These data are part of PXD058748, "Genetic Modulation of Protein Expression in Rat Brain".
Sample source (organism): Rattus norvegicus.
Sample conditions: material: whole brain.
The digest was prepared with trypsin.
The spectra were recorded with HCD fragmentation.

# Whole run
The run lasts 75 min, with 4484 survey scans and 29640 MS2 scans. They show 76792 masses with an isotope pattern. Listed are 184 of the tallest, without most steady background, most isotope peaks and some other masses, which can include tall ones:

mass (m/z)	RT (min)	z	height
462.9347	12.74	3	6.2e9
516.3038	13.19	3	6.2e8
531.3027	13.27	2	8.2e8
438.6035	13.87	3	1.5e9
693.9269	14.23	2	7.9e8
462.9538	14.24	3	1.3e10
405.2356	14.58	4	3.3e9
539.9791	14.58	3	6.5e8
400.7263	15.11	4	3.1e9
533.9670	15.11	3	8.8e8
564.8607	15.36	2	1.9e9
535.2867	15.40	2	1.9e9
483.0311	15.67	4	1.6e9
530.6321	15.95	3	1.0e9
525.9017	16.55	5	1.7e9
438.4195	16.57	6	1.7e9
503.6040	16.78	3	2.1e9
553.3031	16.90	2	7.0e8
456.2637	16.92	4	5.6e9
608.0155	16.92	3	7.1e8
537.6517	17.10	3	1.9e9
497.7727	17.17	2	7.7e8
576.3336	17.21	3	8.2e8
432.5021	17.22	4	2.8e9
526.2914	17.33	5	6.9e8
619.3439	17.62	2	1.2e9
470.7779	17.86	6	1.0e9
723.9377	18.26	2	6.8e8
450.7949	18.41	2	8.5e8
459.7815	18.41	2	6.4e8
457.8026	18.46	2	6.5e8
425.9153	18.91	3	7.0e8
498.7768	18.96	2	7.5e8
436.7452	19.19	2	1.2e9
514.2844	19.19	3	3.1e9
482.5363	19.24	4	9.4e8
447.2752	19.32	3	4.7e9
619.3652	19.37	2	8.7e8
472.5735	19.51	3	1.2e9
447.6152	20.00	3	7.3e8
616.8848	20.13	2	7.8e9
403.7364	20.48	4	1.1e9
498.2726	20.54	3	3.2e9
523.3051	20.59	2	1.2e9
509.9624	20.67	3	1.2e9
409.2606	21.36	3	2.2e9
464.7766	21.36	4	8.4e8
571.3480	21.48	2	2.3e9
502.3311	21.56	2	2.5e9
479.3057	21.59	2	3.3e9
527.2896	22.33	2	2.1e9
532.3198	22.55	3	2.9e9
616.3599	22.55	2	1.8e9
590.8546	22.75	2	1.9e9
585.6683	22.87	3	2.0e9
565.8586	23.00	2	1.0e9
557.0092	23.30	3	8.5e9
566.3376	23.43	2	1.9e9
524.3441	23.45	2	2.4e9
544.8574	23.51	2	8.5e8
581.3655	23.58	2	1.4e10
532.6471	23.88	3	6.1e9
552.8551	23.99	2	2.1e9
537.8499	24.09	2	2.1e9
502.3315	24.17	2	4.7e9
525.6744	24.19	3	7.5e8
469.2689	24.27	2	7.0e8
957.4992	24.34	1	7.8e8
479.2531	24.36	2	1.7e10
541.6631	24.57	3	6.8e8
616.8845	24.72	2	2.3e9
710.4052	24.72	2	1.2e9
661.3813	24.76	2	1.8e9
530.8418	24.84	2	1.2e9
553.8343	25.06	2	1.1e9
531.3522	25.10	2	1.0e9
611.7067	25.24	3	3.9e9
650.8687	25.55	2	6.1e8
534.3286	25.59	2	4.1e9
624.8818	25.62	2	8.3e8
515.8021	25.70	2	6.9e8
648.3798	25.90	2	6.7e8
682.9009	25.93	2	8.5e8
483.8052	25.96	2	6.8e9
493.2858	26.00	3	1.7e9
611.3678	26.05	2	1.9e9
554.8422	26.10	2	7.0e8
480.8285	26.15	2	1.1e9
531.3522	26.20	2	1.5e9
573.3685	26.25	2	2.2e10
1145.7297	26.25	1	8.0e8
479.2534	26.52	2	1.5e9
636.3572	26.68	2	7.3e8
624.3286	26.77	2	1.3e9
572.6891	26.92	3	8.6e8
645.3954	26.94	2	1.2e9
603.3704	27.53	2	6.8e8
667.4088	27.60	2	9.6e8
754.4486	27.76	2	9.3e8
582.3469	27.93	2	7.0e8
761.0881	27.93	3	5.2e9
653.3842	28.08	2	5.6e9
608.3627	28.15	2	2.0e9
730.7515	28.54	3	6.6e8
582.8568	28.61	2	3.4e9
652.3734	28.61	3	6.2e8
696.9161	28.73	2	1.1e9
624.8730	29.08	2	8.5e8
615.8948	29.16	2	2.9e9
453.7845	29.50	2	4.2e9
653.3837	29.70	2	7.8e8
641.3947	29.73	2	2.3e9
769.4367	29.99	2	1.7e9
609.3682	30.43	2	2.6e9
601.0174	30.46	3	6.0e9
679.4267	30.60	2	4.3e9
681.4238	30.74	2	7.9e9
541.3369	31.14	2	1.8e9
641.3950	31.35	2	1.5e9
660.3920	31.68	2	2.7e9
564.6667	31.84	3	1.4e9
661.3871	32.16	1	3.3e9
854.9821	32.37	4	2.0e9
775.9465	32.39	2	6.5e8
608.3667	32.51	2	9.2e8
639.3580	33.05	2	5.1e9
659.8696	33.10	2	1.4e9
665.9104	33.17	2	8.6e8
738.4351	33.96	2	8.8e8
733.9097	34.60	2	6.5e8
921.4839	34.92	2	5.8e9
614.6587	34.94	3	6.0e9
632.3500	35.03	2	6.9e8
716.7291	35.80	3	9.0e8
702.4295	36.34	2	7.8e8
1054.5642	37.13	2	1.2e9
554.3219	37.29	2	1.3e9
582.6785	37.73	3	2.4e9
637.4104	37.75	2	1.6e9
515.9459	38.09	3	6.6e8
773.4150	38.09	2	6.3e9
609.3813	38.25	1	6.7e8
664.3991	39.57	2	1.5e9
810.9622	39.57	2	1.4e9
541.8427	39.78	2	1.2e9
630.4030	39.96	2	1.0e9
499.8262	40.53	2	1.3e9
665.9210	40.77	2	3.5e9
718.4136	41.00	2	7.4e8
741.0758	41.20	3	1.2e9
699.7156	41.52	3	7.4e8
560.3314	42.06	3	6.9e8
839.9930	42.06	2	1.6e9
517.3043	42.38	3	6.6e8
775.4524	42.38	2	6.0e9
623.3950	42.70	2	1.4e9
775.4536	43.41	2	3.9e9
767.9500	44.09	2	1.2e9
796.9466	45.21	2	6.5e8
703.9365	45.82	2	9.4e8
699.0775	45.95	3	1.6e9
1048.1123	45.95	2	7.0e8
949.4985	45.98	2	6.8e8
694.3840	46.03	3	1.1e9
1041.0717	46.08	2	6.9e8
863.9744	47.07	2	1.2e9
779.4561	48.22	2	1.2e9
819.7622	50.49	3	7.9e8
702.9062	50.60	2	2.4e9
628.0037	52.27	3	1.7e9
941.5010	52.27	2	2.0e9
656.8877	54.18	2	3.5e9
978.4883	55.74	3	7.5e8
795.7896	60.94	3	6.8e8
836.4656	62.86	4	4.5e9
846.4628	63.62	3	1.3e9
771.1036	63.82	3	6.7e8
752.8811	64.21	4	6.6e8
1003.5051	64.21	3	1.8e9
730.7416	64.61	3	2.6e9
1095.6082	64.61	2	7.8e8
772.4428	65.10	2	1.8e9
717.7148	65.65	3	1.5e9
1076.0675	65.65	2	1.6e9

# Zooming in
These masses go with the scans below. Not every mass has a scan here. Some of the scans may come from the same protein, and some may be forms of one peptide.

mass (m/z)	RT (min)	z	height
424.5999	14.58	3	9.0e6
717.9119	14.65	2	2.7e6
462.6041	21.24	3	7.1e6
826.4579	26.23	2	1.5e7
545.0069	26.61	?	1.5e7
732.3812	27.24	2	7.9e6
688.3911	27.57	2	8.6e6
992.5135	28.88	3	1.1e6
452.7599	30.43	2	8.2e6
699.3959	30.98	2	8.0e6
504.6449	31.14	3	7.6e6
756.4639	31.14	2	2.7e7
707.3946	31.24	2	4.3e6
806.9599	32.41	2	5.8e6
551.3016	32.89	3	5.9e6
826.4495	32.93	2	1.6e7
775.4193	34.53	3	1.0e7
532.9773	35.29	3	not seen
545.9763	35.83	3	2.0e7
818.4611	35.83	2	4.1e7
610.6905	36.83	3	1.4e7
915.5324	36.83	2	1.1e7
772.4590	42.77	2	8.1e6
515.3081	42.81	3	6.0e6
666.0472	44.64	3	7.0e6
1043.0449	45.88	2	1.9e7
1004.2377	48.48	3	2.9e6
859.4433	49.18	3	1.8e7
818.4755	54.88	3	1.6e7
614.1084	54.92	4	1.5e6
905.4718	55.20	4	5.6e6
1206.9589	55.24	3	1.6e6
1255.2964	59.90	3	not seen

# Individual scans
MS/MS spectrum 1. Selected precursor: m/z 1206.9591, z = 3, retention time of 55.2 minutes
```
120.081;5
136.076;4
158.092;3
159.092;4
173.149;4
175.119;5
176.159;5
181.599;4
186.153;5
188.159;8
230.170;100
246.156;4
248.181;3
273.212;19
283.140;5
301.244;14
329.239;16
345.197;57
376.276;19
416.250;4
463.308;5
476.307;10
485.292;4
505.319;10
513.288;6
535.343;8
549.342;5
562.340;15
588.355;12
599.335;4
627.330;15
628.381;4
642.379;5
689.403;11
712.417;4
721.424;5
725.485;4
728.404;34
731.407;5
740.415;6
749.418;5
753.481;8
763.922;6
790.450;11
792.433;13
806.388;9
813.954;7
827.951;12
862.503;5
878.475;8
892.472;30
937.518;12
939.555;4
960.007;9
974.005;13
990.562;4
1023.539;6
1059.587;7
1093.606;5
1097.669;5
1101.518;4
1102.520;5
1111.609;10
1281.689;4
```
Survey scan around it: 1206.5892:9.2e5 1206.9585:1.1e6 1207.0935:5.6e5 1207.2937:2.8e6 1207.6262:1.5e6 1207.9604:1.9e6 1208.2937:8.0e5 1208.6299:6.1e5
Annotation:
* 376.276 = y1
* 505.319 = y2
* 345.197 = b1
* 513.288 = b3
* 627.330 = b4
* 740.415 = b5
* 1097.669 = b6
* 549.342 = b6^2
* 642.379 = b7^2
* 728.404 = b9^2
* 763.922 = b10^2
* 792.433 = b11^2
* 827.951 = b12^2
* 892.472 = b13^2
* 974.005 = b14^2
* 1023.539 = b15^2
* 588.355 = y3-CH4SO
* 689.403 = y4-CH4SO
* 790.450 = y5-CH4SO
* 937.518 = y6-CH4SO
* 1093.606 = y8-CH4SO
* 1281.689 = y10-CH4SO
* 485.292 = a3
* 599.335 = a4
* 712.417 = a5
* 283.140 = internal PAN
* 753.481 = internal PANIK[+229.1629]
* 939.555 = internal PANIK[+229.1629]W
* 120.081 = Imm-F
* 136.076 = Imm-Y
* 159.092 = Imm-W
* 230.170 = tag ion
First choice: [+229.1629]-DPANIK[+229.1629]WGDAGAEYVVESTGVFTTM[+15.9949]EK[+229.1629]
Match probability: 0.99

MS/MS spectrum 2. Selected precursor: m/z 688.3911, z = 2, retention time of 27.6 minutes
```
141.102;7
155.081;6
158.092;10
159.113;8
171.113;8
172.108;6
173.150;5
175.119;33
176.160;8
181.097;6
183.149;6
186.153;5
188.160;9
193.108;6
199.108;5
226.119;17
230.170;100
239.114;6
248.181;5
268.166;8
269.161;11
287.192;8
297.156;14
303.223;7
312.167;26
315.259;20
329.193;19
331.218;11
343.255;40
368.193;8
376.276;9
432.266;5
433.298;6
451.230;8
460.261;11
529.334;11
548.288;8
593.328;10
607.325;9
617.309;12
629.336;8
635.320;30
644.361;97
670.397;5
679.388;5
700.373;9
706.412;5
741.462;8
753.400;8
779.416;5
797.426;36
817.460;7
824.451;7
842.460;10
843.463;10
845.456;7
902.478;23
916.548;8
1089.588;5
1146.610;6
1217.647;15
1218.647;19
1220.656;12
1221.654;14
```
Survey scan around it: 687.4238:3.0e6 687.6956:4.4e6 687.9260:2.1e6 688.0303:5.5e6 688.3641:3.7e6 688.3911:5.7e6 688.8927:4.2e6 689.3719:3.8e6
Annotation:
* 175.119 = y1
* 741.462 = y7
* 1089.588 = y11
* 287.192 = b1
* 548.288 = b4
* 635.320 = b5
* 845.456 = b7
* 902.478 = b8
* 158.092 = y1-NH3
* 617.309 = b5-H2O
* 607.325 = a5
* 817.460 = a7
* 679.388 = parent-H2O^2
* 230.170 = tag ion
First choice: [+229.1629]-GSSSSPLGISVR
Match probability: 0.99
Probable co-eluting peptide: [+229.1629]-IWDPTPSHTPAGAATPGR, charge 3, m/z 687.70; its peaks: y3 329.193, b2 529.334, y7 629.336, b3 644.361, y8 700.373, y9 797.426, b5 842.460

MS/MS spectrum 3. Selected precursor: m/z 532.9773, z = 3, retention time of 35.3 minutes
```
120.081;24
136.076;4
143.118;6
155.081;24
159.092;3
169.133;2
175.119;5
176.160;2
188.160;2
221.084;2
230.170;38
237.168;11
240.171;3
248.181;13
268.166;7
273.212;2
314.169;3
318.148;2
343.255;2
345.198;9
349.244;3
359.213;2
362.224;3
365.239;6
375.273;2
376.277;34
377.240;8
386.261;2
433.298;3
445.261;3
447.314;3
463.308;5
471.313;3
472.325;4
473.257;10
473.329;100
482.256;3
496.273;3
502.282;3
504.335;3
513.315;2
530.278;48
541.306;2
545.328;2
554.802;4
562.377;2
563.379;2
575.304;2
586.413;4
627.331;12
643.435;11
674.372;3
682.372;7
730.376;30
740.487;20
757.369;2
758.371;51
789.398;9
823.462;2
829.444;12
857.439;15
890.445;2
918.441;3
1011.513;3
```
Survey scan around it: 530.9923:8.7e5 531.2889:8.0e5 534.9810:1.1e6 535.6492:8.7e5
Annotation:
* 376.277 = y1
* 473.329 = y2
* 237.168 = y2^2
* 586.413 = y3
* 643.435 = y4
* 740.487 = y5
* 345.198 = b1
* 473.257 = b2
* 530.278 = b3
* 627.331 = b4
* 758.371 = b5
* 857.439 = b6
* 1011.513 = b8
* 445.261 = a2
* 502.282 = a3
* 730.376 = a5
* 829.444 = a6
* 155.081 = internal GP
* 268.166 = internal PGL
* 230.170 = tag ion
First choice: [+229.1629]-DQGPMVPGLPK[+229.1629]
Match probability: 0.99

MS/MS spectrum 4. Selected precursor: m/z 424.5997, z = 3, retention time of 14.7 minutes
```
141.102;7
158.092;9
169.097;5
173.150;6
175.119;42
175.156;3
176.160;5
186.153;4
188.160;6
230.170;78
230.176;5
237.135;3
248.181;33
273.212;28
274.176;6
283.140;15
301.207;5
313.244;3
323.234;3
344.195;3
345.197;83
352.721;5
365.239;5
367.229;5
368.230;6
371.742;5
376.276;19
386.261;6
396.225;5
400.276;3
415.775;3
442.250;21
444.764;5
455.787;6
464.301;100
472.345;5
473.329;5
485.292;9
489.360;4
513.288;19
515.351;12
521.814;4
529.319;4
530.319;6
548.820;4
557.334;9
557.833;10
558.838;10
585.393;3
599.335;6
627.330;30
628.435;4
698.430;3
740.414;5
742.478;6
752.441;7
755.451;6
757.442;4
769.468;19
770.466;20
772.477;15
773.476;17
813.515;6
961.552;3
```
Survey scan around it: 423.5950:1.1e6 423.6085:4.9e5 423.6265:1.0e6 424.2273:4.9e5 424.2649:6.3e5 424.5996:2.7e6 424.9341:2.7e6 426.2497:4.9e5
Annotation:
* 175.119 = y1
* 323.234 = y3^2
* 415.775 = y5^2
* 464.301 = y6^2
* 345.197 = b1
* 442.250 = b2
* 513.288 = b3
* 627.330 = b4
* 740.414 = b5
* 158.092 = y1-NH3
* 515.351 = y2-NH3
* 628.435 = y3-NH3
* 742.478 = y4-NH3
* 371.742 = y4-NH3^2
* 813.515 = y5-NH3
* 455.787 = y6-NH3^2
* 485.292 = a3
* 599.335 = a4
* 141.102 = internal PA-CO
* 169.097 = internal PA
* 283.140 = internal PAN
* 396.225 = internal PANI
* 585.393 = internal NIK[+229.1629]
* 230.170 = tag ion
First choice: [+229.1629]-DPANIK[+229.1629]R
Match probability: 0.99

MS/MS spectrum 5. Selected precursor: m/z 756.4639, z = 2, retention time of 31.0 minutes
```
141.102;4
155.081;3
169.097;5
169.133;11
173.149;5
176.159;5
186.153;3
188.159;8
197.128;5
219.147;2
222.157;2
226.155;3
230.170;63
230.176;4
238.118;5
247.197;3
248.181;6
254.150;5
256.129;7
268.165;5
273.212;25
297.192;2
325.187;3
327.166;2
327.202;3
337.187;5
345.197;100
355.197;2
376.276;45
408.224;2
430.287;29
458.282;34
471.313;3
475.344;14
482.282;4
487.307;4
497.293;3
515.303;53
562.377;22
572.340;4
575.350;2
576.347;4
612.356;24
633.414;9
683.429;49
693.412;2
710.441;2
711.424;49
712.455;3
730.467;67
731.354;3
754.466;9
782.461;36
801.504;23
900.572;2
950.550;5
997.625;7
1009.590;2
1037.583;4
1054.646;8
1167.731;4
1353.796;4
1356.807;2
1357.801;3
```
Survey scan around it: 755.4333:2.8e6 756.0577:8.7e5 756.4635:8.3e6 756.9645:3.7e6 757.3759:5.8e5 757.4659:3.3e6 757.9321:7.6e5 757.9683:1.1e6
Annotation:
* 376.276 = y1
* 475.344 = y2
* 562.377 = y3
* 633.414 = y4
* 730.467 = y5
* 801.504 = y6
* 900.572 = y7
* 997.625 = y8
* 1054.646 = y9
* 1167.731 = y10
* 345.197 = b1
* 458.282 = b2
* 515.303 = b3
* 612.356 = b4
* 711.424 = b5
* 782.461 = b6
* 950.550 = b8
* 1037.583 = b9
* 712.455 = y5-H2O
* 497.293 = b3-H2O
* 693.412 = b5-H2O
* 430.287 = a2
* 487.307 = a3
* 683.429 = a5
* 754.466 = a6
* 1009.590 = a9
* 141.102 = internal AP-CO
* 155.081 = internal GP
* 169.097 = internal AP
* 169.133 = internal PV-CO
* 197.128 = internal PV
* 238.118 = internal PAS-H2O
* 254.150 = internal GPV
* 256.129 = internal PAS
* 268.165 = internal LGP
* 325.187 = internal GPVA
* 327.166 = internal APAS
* 355.197 = internal PASV
* 230.170 = tag ion
First choice: [+229.1629]-DLGPVAPASVK[+229.1629]
Match probability: 0.99

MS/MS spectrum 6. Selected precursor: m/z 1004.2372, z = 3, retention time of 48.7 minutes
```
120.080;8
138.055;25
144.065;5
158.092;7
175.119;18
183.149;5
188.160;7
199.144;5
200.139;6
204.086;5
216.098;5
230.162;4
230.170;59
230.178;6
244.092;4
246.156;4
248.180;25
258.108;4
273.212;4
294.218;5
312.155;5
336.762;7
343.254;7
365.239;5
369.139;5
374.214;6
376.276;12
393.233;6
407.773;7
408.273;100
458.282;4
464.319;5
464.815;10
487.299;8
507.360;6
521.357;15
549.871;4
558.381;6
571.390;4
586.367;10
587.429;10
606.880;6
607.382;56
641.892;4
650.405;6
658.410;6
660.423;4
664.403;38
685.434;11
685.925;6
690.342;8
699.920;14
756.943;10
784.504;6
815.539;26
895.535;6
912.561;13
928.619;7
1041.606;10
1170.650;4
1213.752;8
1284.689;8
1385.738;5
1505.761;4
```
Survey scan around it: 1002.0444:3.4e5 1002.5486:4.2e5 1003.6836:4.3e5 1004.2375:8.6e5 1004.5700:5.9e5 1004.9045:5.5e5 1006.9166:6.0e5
Annotation:
* 175.119 = y1
* 246.156 = y2
* 374.214 = y3
* 487.299 = y4
* 586.367 = y5
* 685.434 = y6
* 784.504 = y7
* 912.561 = y8
* 1041.606 = y9
* 1170.650 = y10
* 1284.689 = y11
* 1385.738 = y12
* 587.429 = b1
* 294.218 = b1^2
* 815.539 = b3
* 408.273 = b3^2
* 928.619 = b4
* 464.815 = b4^2
* 521.357 = b5^2
* 549.871 = b6^2
* 1213.752 = b7
* 607.382 = b7^2
* 664.403 = b8^2
* 699.920 = b9^2
* 756.943 = b10^2
* 158.092 = y1-NH3
* 895.535 = y8-NH3
* 199.144 = internal VV
* 216.098 = internal TN
* 244.092 = internal NE
* 258.108 = internal EQ
* 230.170 = tag ion
First choice: [+229.1629]-K[+229.1629]LDILGDNANLTNEEQVVVIQAR
Match probability: 0.99

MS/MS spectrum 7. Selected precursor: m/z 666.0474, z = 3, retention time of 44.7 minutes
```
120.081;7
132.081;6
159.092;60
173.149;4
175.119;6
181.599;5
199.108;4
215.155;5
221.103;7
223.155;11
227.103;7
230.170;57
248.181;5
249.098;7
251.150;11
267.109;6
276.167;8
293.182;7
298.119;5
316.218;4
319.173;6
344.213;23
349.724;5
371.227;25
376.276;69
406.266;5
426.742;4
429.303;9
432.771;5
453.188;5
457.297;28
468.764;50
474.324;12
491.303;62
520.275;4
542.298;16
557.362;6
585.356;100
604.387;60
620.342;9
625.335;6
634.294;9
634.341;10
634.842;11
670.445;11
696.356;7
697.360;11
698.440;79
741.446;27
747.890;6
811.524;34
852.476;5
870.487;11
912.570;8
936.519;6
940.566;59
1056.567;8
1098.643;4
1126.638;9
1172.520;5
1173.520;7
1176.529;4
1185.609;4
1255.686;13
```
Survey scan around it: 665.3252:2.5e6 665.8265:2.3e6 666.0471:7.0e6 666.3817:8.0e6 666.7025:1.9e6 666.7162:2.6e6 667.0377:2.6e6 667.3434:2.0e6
Annotation:
* 376.276 = y1
* 491.303 = y2
* 604.387 = y3
* 741.446 = y4
* 371.227 = y4^2
* 870.487 = y5
* 1056.567 = y6
* 1185.609 = y7
* 344.213 = b1
* 457.297 = b2
* 585.356 = b3
* 698.440 = b4
* 811.524 = b5
* 940.566 = b6
* 1126.638 = b7
* 1255.686 = b8
* 852.476 = y5-H2O
* 426.742 = y5-H2O^2
* 520.275 = y6-NH3^2
* 316.218 = a1
* 429.303 = a2
* 557.362 = a3
* 670.445 = a4
* 912.570 = a6
* 223.155 = internal HL-CO
* 249.098 = internal EH-H2O
* 251.150 = internal HL
* 267.109 = internal EH
* 453.188 = internal WEH
* 542.298 = internal IIEW
* 159.092 = Imm-W
* 230.170 = tag ion
First choice: [+229.1629]-NIQIIEWEHLDK[+229.1629]
Match probability: 0.99

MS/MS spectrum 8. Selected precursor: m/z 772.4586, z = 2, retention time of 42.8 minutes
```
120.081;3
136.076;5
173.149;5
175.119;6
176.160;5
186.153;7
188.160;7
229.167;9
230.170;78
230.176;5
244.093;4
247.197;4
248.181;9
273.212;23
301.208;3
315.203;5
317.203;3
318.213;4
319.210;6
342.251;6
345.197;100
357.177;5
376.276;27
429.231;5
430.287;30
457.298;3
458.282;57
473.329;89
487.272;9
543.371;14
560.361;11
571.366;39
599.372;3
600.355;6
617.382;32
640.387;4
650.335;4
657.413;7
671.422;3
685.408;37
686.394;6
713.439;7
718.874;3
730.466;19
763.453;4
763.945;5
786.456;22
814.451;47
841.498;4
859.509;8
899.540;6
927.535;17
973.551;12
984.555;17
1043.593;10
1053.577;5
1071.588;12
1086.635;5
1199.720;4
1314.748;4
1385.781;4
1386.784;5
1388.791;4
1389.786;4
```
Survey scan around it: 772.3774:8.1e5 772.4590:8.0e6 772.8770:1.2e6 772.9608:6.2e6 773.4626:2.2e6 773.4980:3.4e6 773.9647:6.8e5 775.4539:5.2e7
Annotation:
* 376.276 = y1
* 473.329 = y2
* 560.361 = y3
* 617.382 = y4
* 730.466 = y5
* 859.509 = y6
* 973.551 = y7
* 1086.635 = y8
* 1199.720 = y9
* 345.197 = b1
* 458.282 = b2
* 571.366 = b3
* 685.408 = b4
* 814.451 = b5
* 927.535 = b6
* 984.555 = b7
* 1071.588 = b8
* 599.372 = y4-H2O
* 713.439 = y5-NH3
* 841.498 = y6-H2O
* 1053.577 = b8-H2O
* 317.203 = a1
* 430.287 = a2
* 543.371 = a3
* 657.413 = a4
* 786.456 = a5
* 899.540 = a6
* 1043.593 = a8
* 763.453 = parent-H2O^2
* 763.945 = parent-NH3^2
* 244.093 = internal NE
* 357.177 = internal LNE
* 230.170 = tag ion
First choice: [+229.1629]-DLLNELGSPK[+229.1629]
Match probability: 0.99

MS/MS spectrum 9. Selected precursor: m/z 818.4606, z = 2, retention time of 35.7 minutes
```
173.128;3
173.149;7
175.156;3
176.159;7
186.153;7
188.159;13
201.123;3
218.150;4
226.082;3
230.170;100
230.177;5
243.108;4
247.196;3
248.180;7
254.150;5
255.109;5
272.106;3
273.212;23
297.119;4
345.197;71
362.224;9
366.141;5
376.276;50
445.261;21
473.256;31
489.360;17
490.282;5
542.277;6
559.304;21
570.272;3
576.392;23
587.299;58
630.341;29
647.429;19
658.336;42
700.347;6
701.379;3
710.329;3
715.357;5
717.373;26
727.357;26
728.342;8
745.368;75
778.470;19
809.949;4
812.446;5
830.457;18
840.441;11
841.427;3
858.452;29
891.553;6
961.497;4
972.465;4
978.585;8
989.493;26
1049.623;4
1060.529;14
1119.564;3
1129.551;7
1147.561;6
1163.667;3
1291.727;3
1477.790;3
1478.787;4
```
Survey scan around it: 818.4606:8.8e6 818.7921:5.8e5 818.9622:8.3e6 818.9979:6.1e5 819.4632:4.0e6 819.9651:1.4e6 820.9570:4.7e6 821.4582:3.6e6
Annotation:
* 376.276 = y1
* 489.360 = y2
* 576.392 = y3
* 647.429 = y4
* 778.470 = y5
* 891.553 = y6
* 978.585 = y7
* 1049.623 = y8
* 1163.667 = y9
* 1291.727 = y10
* 345.197 = b1
* 473.256 = b2
* 587.299 = b3
* 658.336 = b4
* 745.368 = b5
* 858.452 = b6
* 989.493 = b7
* 1060.529 = b8
* 1147.561 = b9
* 570.272 = b3-NH3
* 727.357 = b5-H2O
* 728.342 = b5-NH3
* 840.441 = b6-H2O
* 841.427 = b6-NH3
* 972.465 = b7-NH3
* 1129.551 = b9-H2O
* 445.261 = a2
* 559.304 = a3
* 630.341 = a4
* 717.373 = a5
* 830.457 = a6
* 961.497 = a7
* 1119.564 = a9
* 809.949 = parent-NH3^2
* 173.128 = internal SI-CO
* 201.123 = internal SI
* 243.108 = internal QN
* 230.170 = tag ion
First choice: [+229.1629]-DQNASIMASLK[+229.1629]
Match probability: 0.99

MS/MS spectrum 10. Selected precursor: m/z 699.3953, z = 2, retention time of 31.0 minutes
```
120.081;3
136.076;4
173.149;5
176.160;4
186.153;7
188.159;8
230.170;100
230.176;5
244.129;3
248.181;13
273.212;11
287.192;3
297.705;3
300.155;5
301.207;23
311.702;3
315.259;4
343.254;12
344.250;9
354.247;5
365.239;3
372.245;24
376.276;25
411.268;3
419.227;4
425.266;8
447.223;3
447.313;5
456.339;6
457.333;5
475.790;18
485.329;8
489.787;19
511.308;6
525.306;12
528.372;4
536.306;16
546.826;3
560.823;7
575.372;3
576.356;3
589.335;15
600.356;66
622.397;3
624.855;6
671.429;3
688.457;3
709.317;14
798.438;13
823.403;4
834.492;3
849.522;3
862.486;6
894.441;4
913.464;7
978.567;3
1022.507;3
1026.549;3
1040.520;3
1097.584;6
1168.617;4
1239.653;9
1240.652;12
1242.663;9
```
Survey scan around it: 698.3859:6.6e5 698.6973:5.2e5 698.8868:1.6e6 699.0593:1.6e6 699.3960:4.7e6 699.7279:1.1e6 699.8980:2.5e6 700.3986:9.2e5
Annotation:
* 376.276 = y1
* 536.306 = y2
* 798.438 = y4
* 913.464 = y5
* 1026.549 = y6
* 1097.584 = y7
* 301.207 = b1
* 372.245 = b2
* 485.329 = b3
* 600.356 = b4
* 862.486 = b6
* 273.212 = a1
* 344.250 = a2
* 457.333 = a3
* 834.492 = a6
* 300.155 = internal ALD
* 136.076 = Imm-Y
* 230.170 = tag ion
First choice: [+229.1629]-AALDVYC[+57.0215]K[+229.1629]
Match probability: 0.99

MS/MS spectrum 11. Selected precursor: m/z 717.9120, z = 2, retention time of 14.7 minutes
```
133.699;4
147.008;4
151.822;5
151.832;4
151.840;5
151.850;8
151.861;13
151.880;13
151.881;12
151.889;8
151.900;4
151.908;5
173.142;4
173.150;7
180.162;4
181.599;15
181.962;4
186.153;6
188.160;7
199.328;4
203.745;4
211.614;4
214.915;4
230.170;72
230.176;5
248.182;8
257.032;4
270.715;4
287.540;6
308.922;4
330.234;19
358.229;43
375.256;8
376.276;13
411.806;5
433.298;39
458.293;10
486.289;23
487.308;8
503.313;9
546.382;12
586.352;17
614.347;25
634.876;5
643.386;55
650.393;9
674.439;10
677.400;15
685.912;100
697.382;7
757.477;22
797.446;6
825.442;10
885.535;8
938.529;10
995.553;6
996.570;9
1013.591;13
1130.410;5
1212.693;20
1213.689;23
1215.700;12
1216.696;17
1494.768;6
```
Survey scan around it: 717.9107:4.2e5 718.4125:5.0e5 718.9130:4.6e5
Annotation:
* 376.276 = y1
* 433.298 = y2
* 546.382 = y3
* 674.439 = y4
* 358.229 = b1
* 486.289 = b2
* 614.347 = b3
* 757.477 = y5-CH4SO
* 885.535 = y6-CH4SO
* 1013.591 = y7-CH4SO
* 697.382 = b4-CH4SO
* 825.442 = b5-CH4SO
* 938.529 = b6-CH4SO
* 995.553 = b7-CH4SO
* 330.234 = a1
* 458.293 = a2
* 586.352 = a3
* 685.912 = parent-CH4SO^2
* 230.170 = tag ion
First choice: [+229.1629]-QQQM[+15.9949]QLGK[+229.1629]
Match probability: 0.99

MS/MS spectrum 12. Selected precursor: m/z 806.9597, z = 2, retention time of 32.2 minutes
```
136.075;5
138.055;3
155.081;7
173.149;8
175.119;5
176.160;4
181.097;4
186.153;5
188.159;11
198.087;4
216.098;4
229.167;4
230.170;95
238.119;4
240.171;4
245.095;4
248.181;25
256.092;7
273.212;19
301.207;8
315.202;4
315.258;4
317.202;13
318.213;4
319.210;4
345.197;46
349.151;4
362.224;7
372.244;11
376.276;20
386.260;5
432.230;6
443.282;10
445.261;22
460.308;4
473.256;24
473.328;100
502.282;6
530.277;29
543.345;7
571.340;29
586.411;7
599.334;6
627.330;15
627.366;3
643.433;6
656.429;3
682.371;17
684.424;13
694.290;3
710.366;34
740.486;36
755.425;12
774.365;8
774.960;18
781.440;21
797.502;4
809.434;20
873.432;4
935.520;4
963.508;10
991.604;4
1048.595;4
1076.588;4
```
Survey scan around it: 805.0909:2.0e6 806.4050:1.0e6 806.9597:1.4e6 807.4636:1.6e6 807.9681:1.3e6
Compared with scan 3, the neutral mass is about 15.99 Da heavier. Shared peaks include scan 3's b2, b3, b4, y1, y2, y3, y4 and y5. Moved by the same mass: that scan's b5 to 774.365, b6 to 873.432.
Annotation:
* 376.276 = y1
* 473.328 = y2
* 586.411 = y3
* 643.433 = y4
* 740.486 = y5
* 345.197 = b1
* 473.256 = b2
* 530.277 = b3
* 627.330 = b4
* 774.365 = b5
* 873.432 = b6
* 710.366 = b5-CH4SO
* 809.434 = b6-CH4SO
* 963.508 = b8-CH4SO
* 1076.588 = b9-CH4SO
* 317.202 = a1
* 445.261 = a2
* 502.282 = a3
* 599.334 = a4
* 774.960 = parent-CH4SO^2
* 230.170 = tag ion
First choice: [+229.1629]-DQGPM[+15.9949]VPGLPK[+229.1629]
Match probability: 0.99

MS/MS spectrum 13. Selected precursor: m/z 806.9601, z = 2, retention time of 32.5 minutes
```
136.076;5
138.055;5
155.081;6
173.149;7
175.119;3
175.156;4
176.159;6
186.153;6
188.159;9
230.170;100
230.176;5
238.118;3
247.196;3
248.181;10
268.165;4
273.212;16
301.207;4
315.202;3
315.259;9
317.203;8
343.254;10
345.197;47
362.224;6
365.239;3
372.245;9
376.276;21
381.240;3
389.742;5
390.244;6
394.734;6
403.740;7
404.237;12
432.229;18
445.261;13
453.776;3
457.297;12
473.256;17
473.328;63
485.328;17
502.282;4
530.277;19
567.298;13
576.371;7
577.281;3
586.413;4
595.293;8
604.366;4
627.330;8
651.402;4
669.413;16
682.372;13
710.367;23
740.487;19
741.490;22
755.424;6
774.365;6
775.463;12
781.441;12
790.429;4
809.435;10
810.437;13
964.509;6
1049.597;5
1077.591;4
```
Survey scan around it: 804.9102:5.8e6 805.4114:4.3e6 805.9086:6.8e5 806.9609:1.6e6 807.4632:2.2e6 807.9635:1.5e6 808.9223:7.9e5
Same precursor as scan 12 and at about the same time. Shared peaks include that scan's b2, b3, b4, b5, y1, y2, y3 and y5.
Annotation:
* 376.276 = y1
* 473.328 = y2
* 586.413 = y3
* 740.487 = y5
* 345.197 = b1
* 473.256 = b2
* 530.277 = b3
* 627.330 = b4
* 774.365 = b5
* 710.367 = b5-CH4SO
* 809.435 = b6-CH4SO
* 317.203 = a1
* 445.261 = a2
* 502.282 = a3
* 268.165 = internal PGL
* 230.170 = tag ion
First choice: [+229.1629]-DQGPM[+15.9949]VPGLPK[+229.1629]
Match probability: 0.99

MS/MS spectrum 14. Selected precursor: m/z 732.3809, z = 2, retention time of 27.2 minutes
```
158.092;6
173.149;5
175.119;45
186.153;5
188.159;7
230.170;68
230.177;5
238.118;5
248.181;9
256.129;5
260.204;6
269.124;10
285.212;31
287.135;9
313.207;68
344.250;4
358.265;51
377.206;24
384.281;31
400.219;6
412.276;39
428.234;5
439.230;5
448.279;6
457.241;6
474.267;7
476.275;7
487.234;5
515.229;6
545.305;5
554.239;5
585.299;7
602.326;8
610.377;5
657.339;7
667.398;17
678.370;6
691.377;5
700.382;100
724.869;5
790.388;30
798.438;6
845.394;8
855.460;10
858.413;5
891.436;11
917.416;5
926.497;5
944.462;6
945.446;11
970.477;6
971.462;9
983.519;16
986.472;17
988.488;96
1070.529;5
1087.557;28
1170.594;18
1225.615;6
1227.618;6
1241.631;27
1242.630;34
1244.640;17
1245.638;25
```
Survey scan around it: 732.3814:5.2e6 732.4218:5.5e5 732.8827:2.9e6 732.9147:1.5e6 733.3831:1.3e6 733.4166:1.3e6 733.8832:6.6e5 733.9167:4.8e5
Annotation:
* 175.119 = y1
* 474.267 = y4
* 545.305 = y5
* 602.326 = y6
* 790.388 = y8
* 891.436 = y9
* 988.488 = y10
* 1087.557 = y11
* 377.206 = b1
* 476.275 = b2
* 158.092 = y1-NH3
* 287.135 = y2-NH3
* 400.219 = y3-NH3
* 457.241 = y4-NH3
* 585.299 = y6-NH3
* 970.477 = y10-H2O
* 971.462 = y10-NH3
* 1070.529 = y11-NH3
* 412.276 = b2-CH4SO
* 610.377 = b4-CH4SO
* 667.398 = b5-CH4SO
* 798.438 = b6-CH4SO
* 855.460 = b7-CH4SO
* 926.497 = b8-CH4SO
* 983.519 = b9-CH4SO
* 448.279 = a2
* 700.382 = parent-CH4SO^2
* 238.118 = internal PTG-H2O
* 256.129 = internal PTG
* 515.229 = internal PTGMGA
* 230.170 = tag ion
First choice: [+229.1629]-M[+15.9949]VPTGMGAGLER
Match probability: 0.99

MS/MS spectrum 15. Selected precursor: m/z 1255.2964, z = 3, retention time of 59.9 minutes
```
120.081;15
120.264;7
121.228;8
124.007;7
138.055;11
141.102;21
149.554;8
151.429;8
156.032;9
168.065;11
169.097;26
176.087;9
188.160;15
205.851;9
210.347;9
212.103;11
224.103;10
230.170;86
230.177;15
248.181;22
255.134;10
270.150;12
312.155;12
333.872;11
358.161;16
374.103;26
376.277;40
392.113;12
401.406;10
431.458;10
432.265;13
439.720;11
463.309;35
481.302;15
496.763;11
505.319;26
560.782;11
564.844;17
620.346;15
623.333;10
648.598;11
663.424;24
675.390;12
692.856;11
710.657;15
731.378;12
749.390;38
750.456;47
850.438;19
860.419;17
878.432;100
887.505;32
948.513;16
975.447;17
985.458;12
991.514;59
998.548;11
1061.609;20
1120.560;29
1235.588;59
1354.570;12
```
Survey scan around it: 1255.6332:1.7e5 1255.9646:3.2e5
Annotation:
* 376.277 = y1
* 463.309 = y2
* 663.424 = y4
* 750.456 = y5
* 432.265 = b2
* 620.346 = b4
* 749.390 = b5
* 878.432 = b6
* 991.514 = b7
* 1120.560 = b8
* 1235.588 = b9
* 1061.609 = y8-CH4SO
* 731.378 = b5-H2O
* 860.419 = b6-H2O
* 505.319 = a3
* 850.438 = a6
* 141.102 = internal PA-CO
* 169.097 = internal PA
* 212.103 = internal NP
* 358.161 = internal LED
* 374.103 = internal EDM[+15.9949]-H2O
* 392.113 = internal EDM[+15.9949]
* 120.081 = Imm-F
* 230.170 = tag ion
First choice: [+229.1629]-TTTSEELEDM[+15.9949]LESGNPAIFASGIIM[+15.9949]DSSISK[+229.1629]
Match probability: 0.90

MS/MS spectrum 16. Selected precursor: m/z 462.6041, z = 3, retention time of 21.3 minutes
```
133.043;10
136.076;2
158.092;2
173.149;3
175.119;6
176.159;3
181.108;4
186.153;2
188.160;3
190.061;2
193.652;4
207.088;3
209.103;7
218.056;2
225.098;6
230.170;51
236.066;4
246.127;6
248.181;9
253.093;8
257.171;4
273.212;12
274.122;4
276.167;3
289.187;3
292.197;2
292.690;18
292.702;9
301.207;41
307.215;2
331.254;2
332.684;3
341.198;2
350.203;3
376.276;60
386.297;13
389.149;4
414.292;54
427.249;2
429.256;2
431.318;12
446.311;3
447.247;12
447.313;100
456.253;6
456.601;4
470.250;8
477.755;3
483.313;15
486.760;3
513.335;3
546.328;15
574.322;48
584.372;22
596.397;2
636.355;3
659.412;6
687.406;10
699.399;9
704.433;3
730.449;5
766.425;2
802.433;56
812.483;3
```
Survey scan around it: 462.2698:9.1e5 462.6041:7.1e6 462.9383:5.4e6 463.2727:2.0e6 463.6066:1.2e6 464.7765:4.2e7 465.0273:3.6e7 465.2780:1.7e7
Annotation:
* 376.276 = y1
* 447.313 = y2
* 584.372 = y3
* 292.690 = y3^2
* 699.399 = y4
* 350.203 = y4^2
* 812.483 = y5
* 486.760 = y6^2
* 301.207 = b1
* 414.292 = b2
* 574.322 = b3
* 687.406 = b4
* 802.433 = b5
* 470.250 = b6^2
* 341.198 = y4-H2O^2
* 477.755 = y6-H2O^2
* 273.212 = a1
* 386.297 = a2
* 546.328 = a3
* 659.412 = a4
* 456.601 = parent-H2O^3
* 181.108 = internal HA-CO
* 209.103 = internal HA
* 225.098 = internal DH-CO
* 246.127 = internal IC[+57.0215]-CO
* 253.093 = internal DH
* 274.122 = internal IC[+57.0215]
* 389.149 = internal C[+57.0215]LD
* 133.043 = Imm-C(cam)
* 230.170 = tag ion
First choice: [+229.1629]-AIC[+57.0215]LDHAK[+229.1629]
Match probability: 0.99

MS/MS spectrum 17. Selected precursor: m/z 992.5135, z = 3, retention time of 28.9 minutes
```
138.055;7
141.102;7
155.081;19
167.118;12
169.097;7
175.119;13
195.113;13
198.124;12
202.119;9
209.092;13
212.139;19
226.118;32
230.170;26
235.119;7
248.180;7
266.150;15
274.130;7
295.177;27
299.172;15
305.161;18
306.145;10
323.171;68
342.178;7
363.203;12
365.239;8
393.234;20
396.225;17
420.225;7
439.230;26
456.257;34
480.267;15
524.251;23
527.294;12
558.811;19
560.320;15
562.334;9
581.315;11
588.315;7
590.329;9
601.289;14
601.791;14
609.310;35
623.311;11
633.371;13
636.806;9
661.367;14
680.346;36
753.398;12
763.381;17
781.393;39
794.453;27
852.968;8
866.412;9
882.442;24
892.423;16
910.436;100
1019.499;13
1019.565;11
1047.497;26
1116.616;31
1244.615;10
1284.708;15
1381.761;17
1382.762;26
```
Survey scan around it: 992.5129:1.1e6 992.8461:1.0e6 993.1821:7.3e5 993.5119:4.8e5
Annotation:
* 175.119 = y1
* 456.257 = y4
* 527.294 = y5
* 794.453 = y8
* 1019.565 = y10
* 1116.616 = y11
* 558.811 = y11^2
* 1284.708 = y13
* 1381.761 = y14
* 393.234 = b1
* 480.267 = b2
* 609.310 = b3
* 680.346 = b4
* 781.393 = b5
* 910.436 = b6
* 1047.497 = b7
* 524.251 = b7^2
* 601.289 = b9^2
* 636.806 = b10^2
* 342.178 = y3-NH3
* 439.230 = y4-NH3
* 763.381 = b5-H2O
* 892.423 = b6-H2O
* 365.239 = a1
* 581.315 = a3
* 753.398 = a5
* 882.442 = a6
* 1019.499 = a7
* 141.102 = internal AP-CO
* 155.081 = internal PG
* 167.118 = internal PP-CO
* 169.097 = internal AP
* 195.113 = internal PP
* 198.124 = internal PQ-CO
* 226.118 = internal PQ
* 235.119 = internal HP
* 266.150 = internal APP
* 323.171 = internal PPQ
* 363.203 = internal PPAP
* 396.225 = internal QPGL
* 420.225 = internal PPQP
* 588.315 = internal PPQPPA
* 590.329 = internal PPQPGL
* 230.170 = tag ion
* 601.791 = b9^2+i
* 1382.762 = y14+i
First choice: [+229.1629]-YSEATEHPGAPPQPPAPPQPGLAPPSR
Match probability: 0.99

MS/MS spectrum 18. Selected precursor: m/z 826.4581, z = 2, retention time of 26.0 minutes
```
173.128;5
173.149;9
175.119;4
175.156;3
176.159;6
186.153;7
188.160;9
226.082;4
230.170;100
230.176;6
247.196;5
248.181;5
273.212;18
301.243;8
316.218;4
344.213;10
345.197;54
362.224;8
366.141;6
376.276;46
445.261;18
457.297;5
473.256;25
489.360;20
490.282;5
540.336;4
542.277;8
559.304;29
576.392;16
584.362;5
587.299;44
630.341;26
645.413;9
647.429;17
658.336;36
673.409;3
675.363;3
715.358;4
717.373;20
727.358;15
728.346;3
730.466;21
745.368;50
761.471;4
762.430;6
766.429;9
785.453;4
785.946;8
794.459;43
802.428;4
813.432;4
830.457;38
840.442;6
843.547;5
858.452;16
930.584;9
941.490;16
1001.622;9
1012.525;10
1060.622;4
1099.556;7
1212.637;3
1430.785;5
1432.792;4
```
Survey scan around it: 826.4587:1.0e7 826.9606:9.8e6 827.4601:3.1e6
Compared with scan 9, this peptide measures about 15.99 Da heavier. The peaks in common include that scan's b3, b4, b5, b6, y1, y2, y3 and y4. Moved by the same mass: that scan's y5 to 794.459.
Annotation:
* 376.276 = y1
* 489.360 = y2
* 576.392 = y3
* 647.429 = y4
* 794.459 = y5
* 345.197 = b1
* 473.256 = b2
* 587.299 = b3
* 658.336 = b4
* 745.368 = b5
* 858.452 = b6
* 730.466 = y5-CH4SO
* 843.547 = y6-CH4SO
* 930.584 = y7-CH4SO
* 1001.622 = y8-CH4SO
* 727.358 = b5-H2O
* 728.346 = b5-NH3
* 840.442 = b6-H2O
* 941.490 = b7-CH4SO
* 1012.525 = b8-CH4SO
* 1099.556 = b9-CH4SO
* 1212.637 = b10-CH4SO
* 445.261 = a2
* 559.304 = a3
* 630.341 = a4
* 717.373 = a5
* 830.457 = a6
* 230.170 = tag ion
First choice: [+229.1629]-DQNASIM[+15.9949]ASLK[+229.1629]
Match probability: 0.99

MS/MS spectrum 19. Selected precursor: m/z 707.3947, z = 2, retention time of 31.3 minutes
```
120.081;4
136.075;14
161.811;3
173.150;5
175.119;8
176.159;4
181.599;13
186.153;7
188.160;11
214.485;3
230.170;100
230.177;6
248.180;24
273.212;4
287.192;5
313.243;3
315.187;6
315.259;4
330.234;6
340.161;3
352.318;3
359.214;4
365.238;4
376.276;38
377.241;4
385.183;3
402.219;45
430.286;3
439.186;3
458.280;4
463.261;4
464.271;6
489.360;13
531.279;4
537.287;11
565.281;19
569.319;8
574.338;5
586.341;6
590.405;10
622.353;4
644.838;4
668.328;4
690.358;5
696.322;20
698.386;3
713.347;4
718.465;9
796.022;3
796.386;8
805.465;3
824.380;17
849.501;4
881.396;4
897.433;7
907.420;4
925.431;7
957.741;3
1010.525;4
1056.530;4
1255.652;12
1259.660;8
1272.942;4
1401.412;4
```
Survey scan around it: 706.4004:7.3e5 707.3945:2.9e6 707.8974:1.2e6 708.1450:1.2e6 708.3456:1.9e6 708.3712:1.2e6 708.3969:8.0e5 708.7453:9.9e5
Annotation:
* 376.276 = y1
* 489.360 = y2
* 590.405 = y3
* 718.465 = y4
* 849.501 = y5
* 287.192 = b1
* 402.219 = b2
* 565.281 = b3
* 696.322 = b4
* 824.380 = b5
* 925.431 = b6
* 907.420 = b6-H2O
* 537.287 = a3
* 668.328 = a4
* 796.386 = a5
* 897.433 = a6
* 698.386 = parent-H2O^2
* 136.075 = Imm-Y
* 230.170 = tag ion
First choice: [+229.1629]-GDYMQTLK[+229.1629]
Match probability: 0.99

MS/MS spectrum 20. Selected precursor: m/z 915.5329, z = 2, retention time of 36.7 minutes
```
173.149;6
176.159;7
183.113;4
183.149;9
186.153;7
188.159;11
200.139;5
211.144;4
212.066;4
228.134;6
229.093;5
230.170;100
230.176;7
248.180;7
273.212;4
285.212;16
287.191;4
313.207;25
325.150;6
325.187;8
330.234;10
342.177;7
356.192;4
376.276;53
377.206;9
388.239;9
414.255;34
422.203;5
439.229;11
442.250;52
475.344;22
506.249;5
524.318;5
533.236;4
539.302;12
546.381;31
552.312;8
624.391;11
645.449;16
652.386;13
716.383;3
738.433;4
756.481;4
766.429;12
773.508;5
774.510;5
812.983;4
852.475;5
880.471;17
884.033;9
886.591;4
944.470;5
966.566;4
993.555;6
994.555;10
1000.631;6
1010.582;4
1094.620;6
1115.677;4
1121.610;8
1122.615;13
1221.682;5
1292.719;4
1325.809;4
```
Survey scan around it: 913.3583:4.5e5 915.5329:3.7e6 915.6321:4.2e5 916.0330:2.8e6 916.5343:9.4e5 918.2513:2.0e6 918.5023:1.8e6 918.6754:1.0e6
Annotation:
* 376.276 = y1
* 475.344 = y2
* 546.381 = y3
* 645.449 = y4
* 773.508 = y5
* 886.591 = y6
* 1000.631 = y7
* 377.206 = b1
* 506.249 = b2
* 716.383 = b4
* 944.470 = b6
* 756.481 = y5-NH3
* 442.250 = b2-CH4SO
* 539.302 = b3-CH4SO
* 652.386 = b4-CH4SO
* 766.429 = b5-CH4SO
* 880.471 = b6-CH4SO
* 993.555 = b7-CH4SO
* 1121.610 = b8-CH4SO
* 325.187 = internal PLN
* 342.177 = internal LNN
* 356.192 = internal NLQ
* 439.229 = internal PLNN
* 552.312 = internal PLNNL
* 230.170 = tag ion
First choice: [+229.1629]-M[+15.9949]EPLNNLQVAVK[+229.1629]
Match probability: 0.99

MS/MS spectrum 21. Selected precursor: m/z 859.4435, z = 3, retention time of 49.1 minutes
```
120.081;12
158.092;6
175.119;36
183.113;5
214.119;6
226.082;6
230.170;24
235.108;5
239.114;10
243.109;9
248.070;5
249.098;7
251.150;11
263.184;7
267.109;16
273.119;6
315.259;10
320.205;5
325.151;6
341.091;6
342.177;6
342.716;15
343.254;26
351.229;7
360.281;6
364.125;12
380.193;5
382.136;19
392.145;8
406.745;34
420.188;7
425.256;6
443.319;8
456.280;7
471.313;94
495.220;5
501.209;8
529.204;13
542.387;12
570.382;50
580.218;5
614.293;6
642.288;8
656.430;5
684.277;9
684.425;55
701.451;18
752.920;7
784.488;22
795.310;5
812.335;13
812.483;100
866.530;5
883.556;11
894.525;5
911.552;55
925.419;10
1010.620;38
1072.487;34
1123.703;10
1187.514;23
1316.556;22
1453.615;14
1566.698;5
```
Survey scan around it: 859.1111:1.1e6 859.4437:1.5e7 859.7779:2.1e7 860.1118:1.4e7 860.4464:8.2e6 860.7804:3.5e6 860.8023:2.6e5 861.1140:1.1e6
Annotation:
* 175.119 = y1
* 684.277 = y5
* 812.335 = y6
* 925.419 = y7
* 1072.487 = y8
* 1187.514 = y9
* 1316.556 = y10
* 1453.615 = y11
* 1566.698 = y12
* 343.254 = b1
* 471.313 = b2
* 570.382 = b3
* 684.425 = b4
* 812.483 = b5
* 911.552 = b6
* 1010.620 = b7
* 1123.703 = b8
* 752.920 = b11^2
* 158.092 = y1-NH3
* 273.119 = y2-NH3
* 420.188 = y3-NH3
* 580.218 = y4-NH3
* 795.310 = y6-NH3
* 894.525 = b6-NH3
* 315.259 = a1
* 443.319 = a2
* 542.387 = a3
* 656.430 = a4
* 784.488 = a5
* 883.556 = a6
* 214.119 = internal VN
* 239.114 = internal HE-CO
* 243.109 = internal NQ
* 248.070 = internal SC[+57.0215]
* 249.098 = internal HE-H2O
* 251.150 = internal IH
* 267.109 = internal HE
* 342.177 = internal QVN
* 364.125 = internal HED-H2O
* 380.193 = internal IHE
* 382.136 = internal HED
* 392.145 = internal EDF
* 495.220 = internal IHED
* 529.204 = internal HEDF
* 120.081 = Imm-F
* 230.170 = tag ion
First choice: [+229.1629]-LQVNQVVIHEDFIQSC[+57.0215]FDR
Match probability: 0.99

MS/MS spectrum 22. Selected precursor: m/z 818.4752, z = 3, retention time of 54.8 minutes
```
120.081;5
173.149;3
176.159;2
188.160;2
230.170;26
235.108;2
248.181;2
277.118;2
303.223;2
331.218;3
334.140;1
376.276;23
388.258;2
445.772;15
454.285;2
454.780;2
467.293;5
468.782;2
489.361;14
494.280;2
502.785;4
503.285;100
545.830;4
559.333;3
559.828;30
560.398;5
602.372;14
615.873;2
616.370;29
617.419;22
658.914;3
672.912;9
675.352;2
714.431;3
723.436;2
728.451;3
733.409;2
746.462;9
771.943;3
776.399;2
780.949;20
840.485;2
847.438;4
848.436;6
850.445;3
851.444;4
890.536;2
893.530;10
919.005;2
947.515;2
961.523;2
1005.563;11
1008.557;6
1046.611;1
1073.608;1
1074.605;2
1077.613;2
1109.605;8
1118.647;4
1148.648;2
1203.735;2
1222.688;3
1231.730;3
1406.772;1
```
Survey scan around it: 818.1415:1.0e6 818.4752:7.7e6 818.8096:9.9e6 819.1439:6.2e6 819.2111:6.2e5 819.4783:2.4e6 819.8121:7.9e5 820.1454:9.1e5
Annotation:
* 376.276 = y1
* 489.361 = y2
* 560.398 = y3
* 617.419 = y4
* 746.462 = y5
* 893.530 = y6
* 1008.557 = y7
* 1109.605 = y8
* 1222.688 = y9
* 331.218 = b1
* 388.258 = b3^2
* 890.536 = b4
* 445.772 = b4^2
* 1005.563 = b5
* 503.285 = b5^2
* 1118.647 = b6
* 559.828 = b6^2
* 1231.730 = b7
* 616.370 = b7^2
* 672.912 = b8^2
* 723.436 = b9^2
* 780.949 = b10^2
* 919.005 = b12^2
* 947.515 = b13^2
* 728.451 = y5-H2O
* 494.280 = b5-H2O^2
* 714.431 = b9-H2O^2
* 771.943 = b10-H2O^2
* 303.223 = a1
* 1203.735 = a7
* 277.118 = internal FE
* 334.140 = internal FEG
* 675.352 = internal SK[+229.1629]DD
* 120.081 = Imm-F
* 230.170 = tag ion
First choice: [+229.1629]-TSK[+229.1629]DDLLLTDFEGALK[+229.1629]
Match probability: 0.99

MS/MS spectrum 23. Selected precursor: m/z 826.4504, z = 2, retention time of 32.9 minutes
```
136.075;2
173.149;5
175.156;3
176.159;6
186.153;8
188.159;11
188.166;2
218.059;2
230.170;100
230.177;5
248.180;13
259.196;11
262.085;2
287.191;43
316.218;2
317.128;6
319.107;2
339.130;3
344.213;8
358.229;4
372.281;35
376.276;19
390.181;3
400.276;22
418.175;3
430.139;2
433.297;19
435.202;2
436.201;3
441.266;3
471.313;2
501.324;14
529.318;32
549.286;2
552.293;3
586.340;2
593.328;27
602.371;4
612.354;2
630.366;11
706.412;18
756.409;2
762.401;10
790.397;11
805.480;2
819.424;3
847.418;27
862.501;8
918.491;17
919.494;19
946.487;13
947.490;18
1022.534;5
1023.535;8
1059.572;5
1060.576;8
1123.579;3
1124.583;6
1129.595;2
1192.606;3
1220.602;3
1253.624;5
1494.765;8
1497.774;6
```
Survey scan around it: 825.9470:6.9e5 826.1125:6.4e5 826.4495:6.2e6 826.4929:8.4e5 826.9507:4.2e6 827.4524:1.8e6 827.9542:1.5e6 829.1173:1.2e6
Annotation:
* 376.276 = y1
* 433.297 = y2
* 593.328 = y3
* 706.412 = y4
* 805.480 = y5
* 862.501 = y6
* 1022.534 = y7
* 1123.579 = y8
* 287.191 = b1
* 400.276 = b2
* 529.318 = b3
* 630.366 = b4
* 790.397 = b5
* 847.418 = b6
* 946.487 = b7
* 1059.572 = b8
* 612.354 = b4-H2O
* 259.196 = a1
* 372.281 = a2
* 501.324 = a3
* 602.371 = a4
* 762.401 = a5
* 819.424 = a6
* 918.491 = a7
* 218.059 = internal C[+57.0215]G
* 262.085 = internal TC[+57.0215]
* 317.128 = internal C[+57.0215]GV
* 319.107 = internal TC[+57.0215]G
* 418.175 = internal TC[+57.0215]GV
* 230.170 = tag ion
* 919.494 = a7+i
First choice: [+229.1629]-GIETC[+57.0215]GVLC[+57.0215]GK[+229.1629]
Match probability: 0.99

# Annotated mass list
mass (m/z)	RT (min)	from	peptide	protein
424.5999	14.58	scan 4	[+229.1629]-DPANIK[+229.1629]R	a variant or close relative of Gapdh
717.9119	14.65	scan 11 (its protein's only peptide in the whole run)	[+229.1629]-QQQM[+15.9949]QLGK[+229.1629]	Hdac5 (rests on one peptide)
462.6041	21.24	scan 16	[+229.1629]-AIC[+57.0215]LDHAK[+229.1629]	Usp9x
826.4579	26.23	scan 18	[+229.1629]-DQNASIM[+15.9949]ASLK[+229.1629]	Map6
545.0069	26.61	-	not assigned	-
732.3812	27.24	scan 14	[+229.1629]-M[+15.9949]VPTGMGAGLER	Hnrnpm
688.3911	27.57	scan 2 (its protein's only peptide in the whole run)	[+229.1629]-GSSSSPLGISVR	Cbln4 (rests on one peptide)
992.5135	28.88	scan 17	[+229.1629]-YSEATEHPGAPPQPPAPPQPGLAPPSR	Map6
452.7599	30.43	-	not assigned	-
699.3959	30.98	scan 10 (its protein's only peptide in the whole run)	[+229.1629]-AALDVYC[+57.0215]K[+229.1629]	Anapc2 (rests on one peptide)
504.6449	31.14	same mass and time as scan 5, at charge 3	[+229.1629]-DLGPVAPASVK[+229.1629]	Map6
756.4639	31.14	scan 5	[+229.1629]-DLGPVAPASVK[+229.1629]	Map6
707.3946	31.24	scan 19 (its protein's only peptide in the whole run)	[+229.1629]-GDYMQTLK[+229.1629]	Ttyh2 (rests on one peptide)
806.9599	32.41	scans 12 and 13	[+229.1629]-DQGPM[+15.9949]VPGLPK[+229.1629]	Map6
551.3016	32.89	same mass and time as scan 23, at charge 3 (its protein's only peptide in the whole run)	[+229.1629]-GIETC[+57.0215]GVLC[+57.0215]GK[+229.1629]	Stambp (rests on one peptide)
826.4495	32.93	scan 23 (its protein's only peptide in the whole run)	[+229.1629]-GIETC[+57.0215]GVLC[+57.0215]GK[+229.1629]	Stambp (rests on one peptide)
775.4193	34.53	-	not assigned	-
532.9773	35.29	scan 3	[+229.1629]-DQGPMVPGLPK[+229.1629]	Map6
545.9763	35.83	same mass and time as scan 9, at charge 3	[+229.1629]-DQNASIMASLK[+229.1629]	Map6
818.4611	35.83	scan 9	[+229.1629]-DQNASIMASLK[+229.1629]	Map6
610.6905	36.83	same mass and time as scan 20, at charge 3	[+229.1629]-M[+15.9949]EPLNNLQVAVK[+229.1629]	Ap2b1 (or a close relative)
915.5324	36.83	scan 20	[+229.1629]-M[+15.9949]EPLNNLQVAVK[+229.1629]	Ap2b1 (or a close relative)
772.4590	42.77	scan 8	[+229.1629]-DLLNELGSPK[+229.1629]	Wdr11
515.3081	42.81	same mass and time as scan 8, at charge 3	[+229.1629]-DLLNELGSPK[+229.1629]	Wdr11
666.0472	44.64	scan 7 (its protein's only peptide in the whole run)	[+229.1629]-NIQIIEWEHLDK[+229.1629]	Slc25a44 (rests on one peptide)
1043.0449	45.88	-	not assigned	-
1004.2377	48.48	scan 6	[+229.1629]-K[+229.1629]LDILGDNANLTNEEQVVVIQAR	Jakmip3
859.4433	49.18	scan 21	[+229.1629]-LQVNQVVIHEDFIQSC[+57.0215]FDR	Usp9x
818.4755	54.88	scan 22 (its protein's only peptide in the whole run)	[+229.1629]-TSK[+229.1629]DDLLLTDFEGALK[+229.1629]	Rabgap1 (rests on one peptide)
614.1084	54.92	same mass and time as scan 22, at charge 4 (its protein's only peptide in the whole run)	[+229.1629]-TSK[+229.1629]DDLLLTDFEGALK[+229.1629]	Rabgap1 (rests on one peptide)
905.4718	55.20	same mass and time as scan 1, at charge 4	[+229.1629]-DPANIK[+229.1629]WGDAGAEYVVESTGVFTTM[+15.9949]EK[+229.1629]	Gapdh
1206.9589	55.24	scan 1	[+229.1629]-DPANIK[+229.1629]WGDAGAEYVVESTGVFTTM[+15.9949]EK[+229.1629]	Gapdh
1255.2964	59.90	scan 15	[+229.1629]-TTTSEELEDM[+15.9949]LESGNPAIFASGIIM[+15.9949]DSSISK[+229.1629]	Stx1a

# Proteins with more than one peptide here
- Scans 1 and 4: 2 peptides of Glyceraldehyde-3-phosphate dehydrogenase (Gapdh, P04797) or of its close relatives.
- Scans 3, 5, 9, 12, 13, 17 and 18: 4 peptides of Microtubule-associated protein 6 (Map6, Q63560). These scans cover residues 33-59, 657-667, 701-711 and 791-801 of its 952 residues.
- Scans 16 and 21: 2 peptides of ubiquitinyl hydrolase 1 (Usp9x, A0A0G2K2C7). These scans cover residues 809-827 and 1064-1071 of its 2559 residues.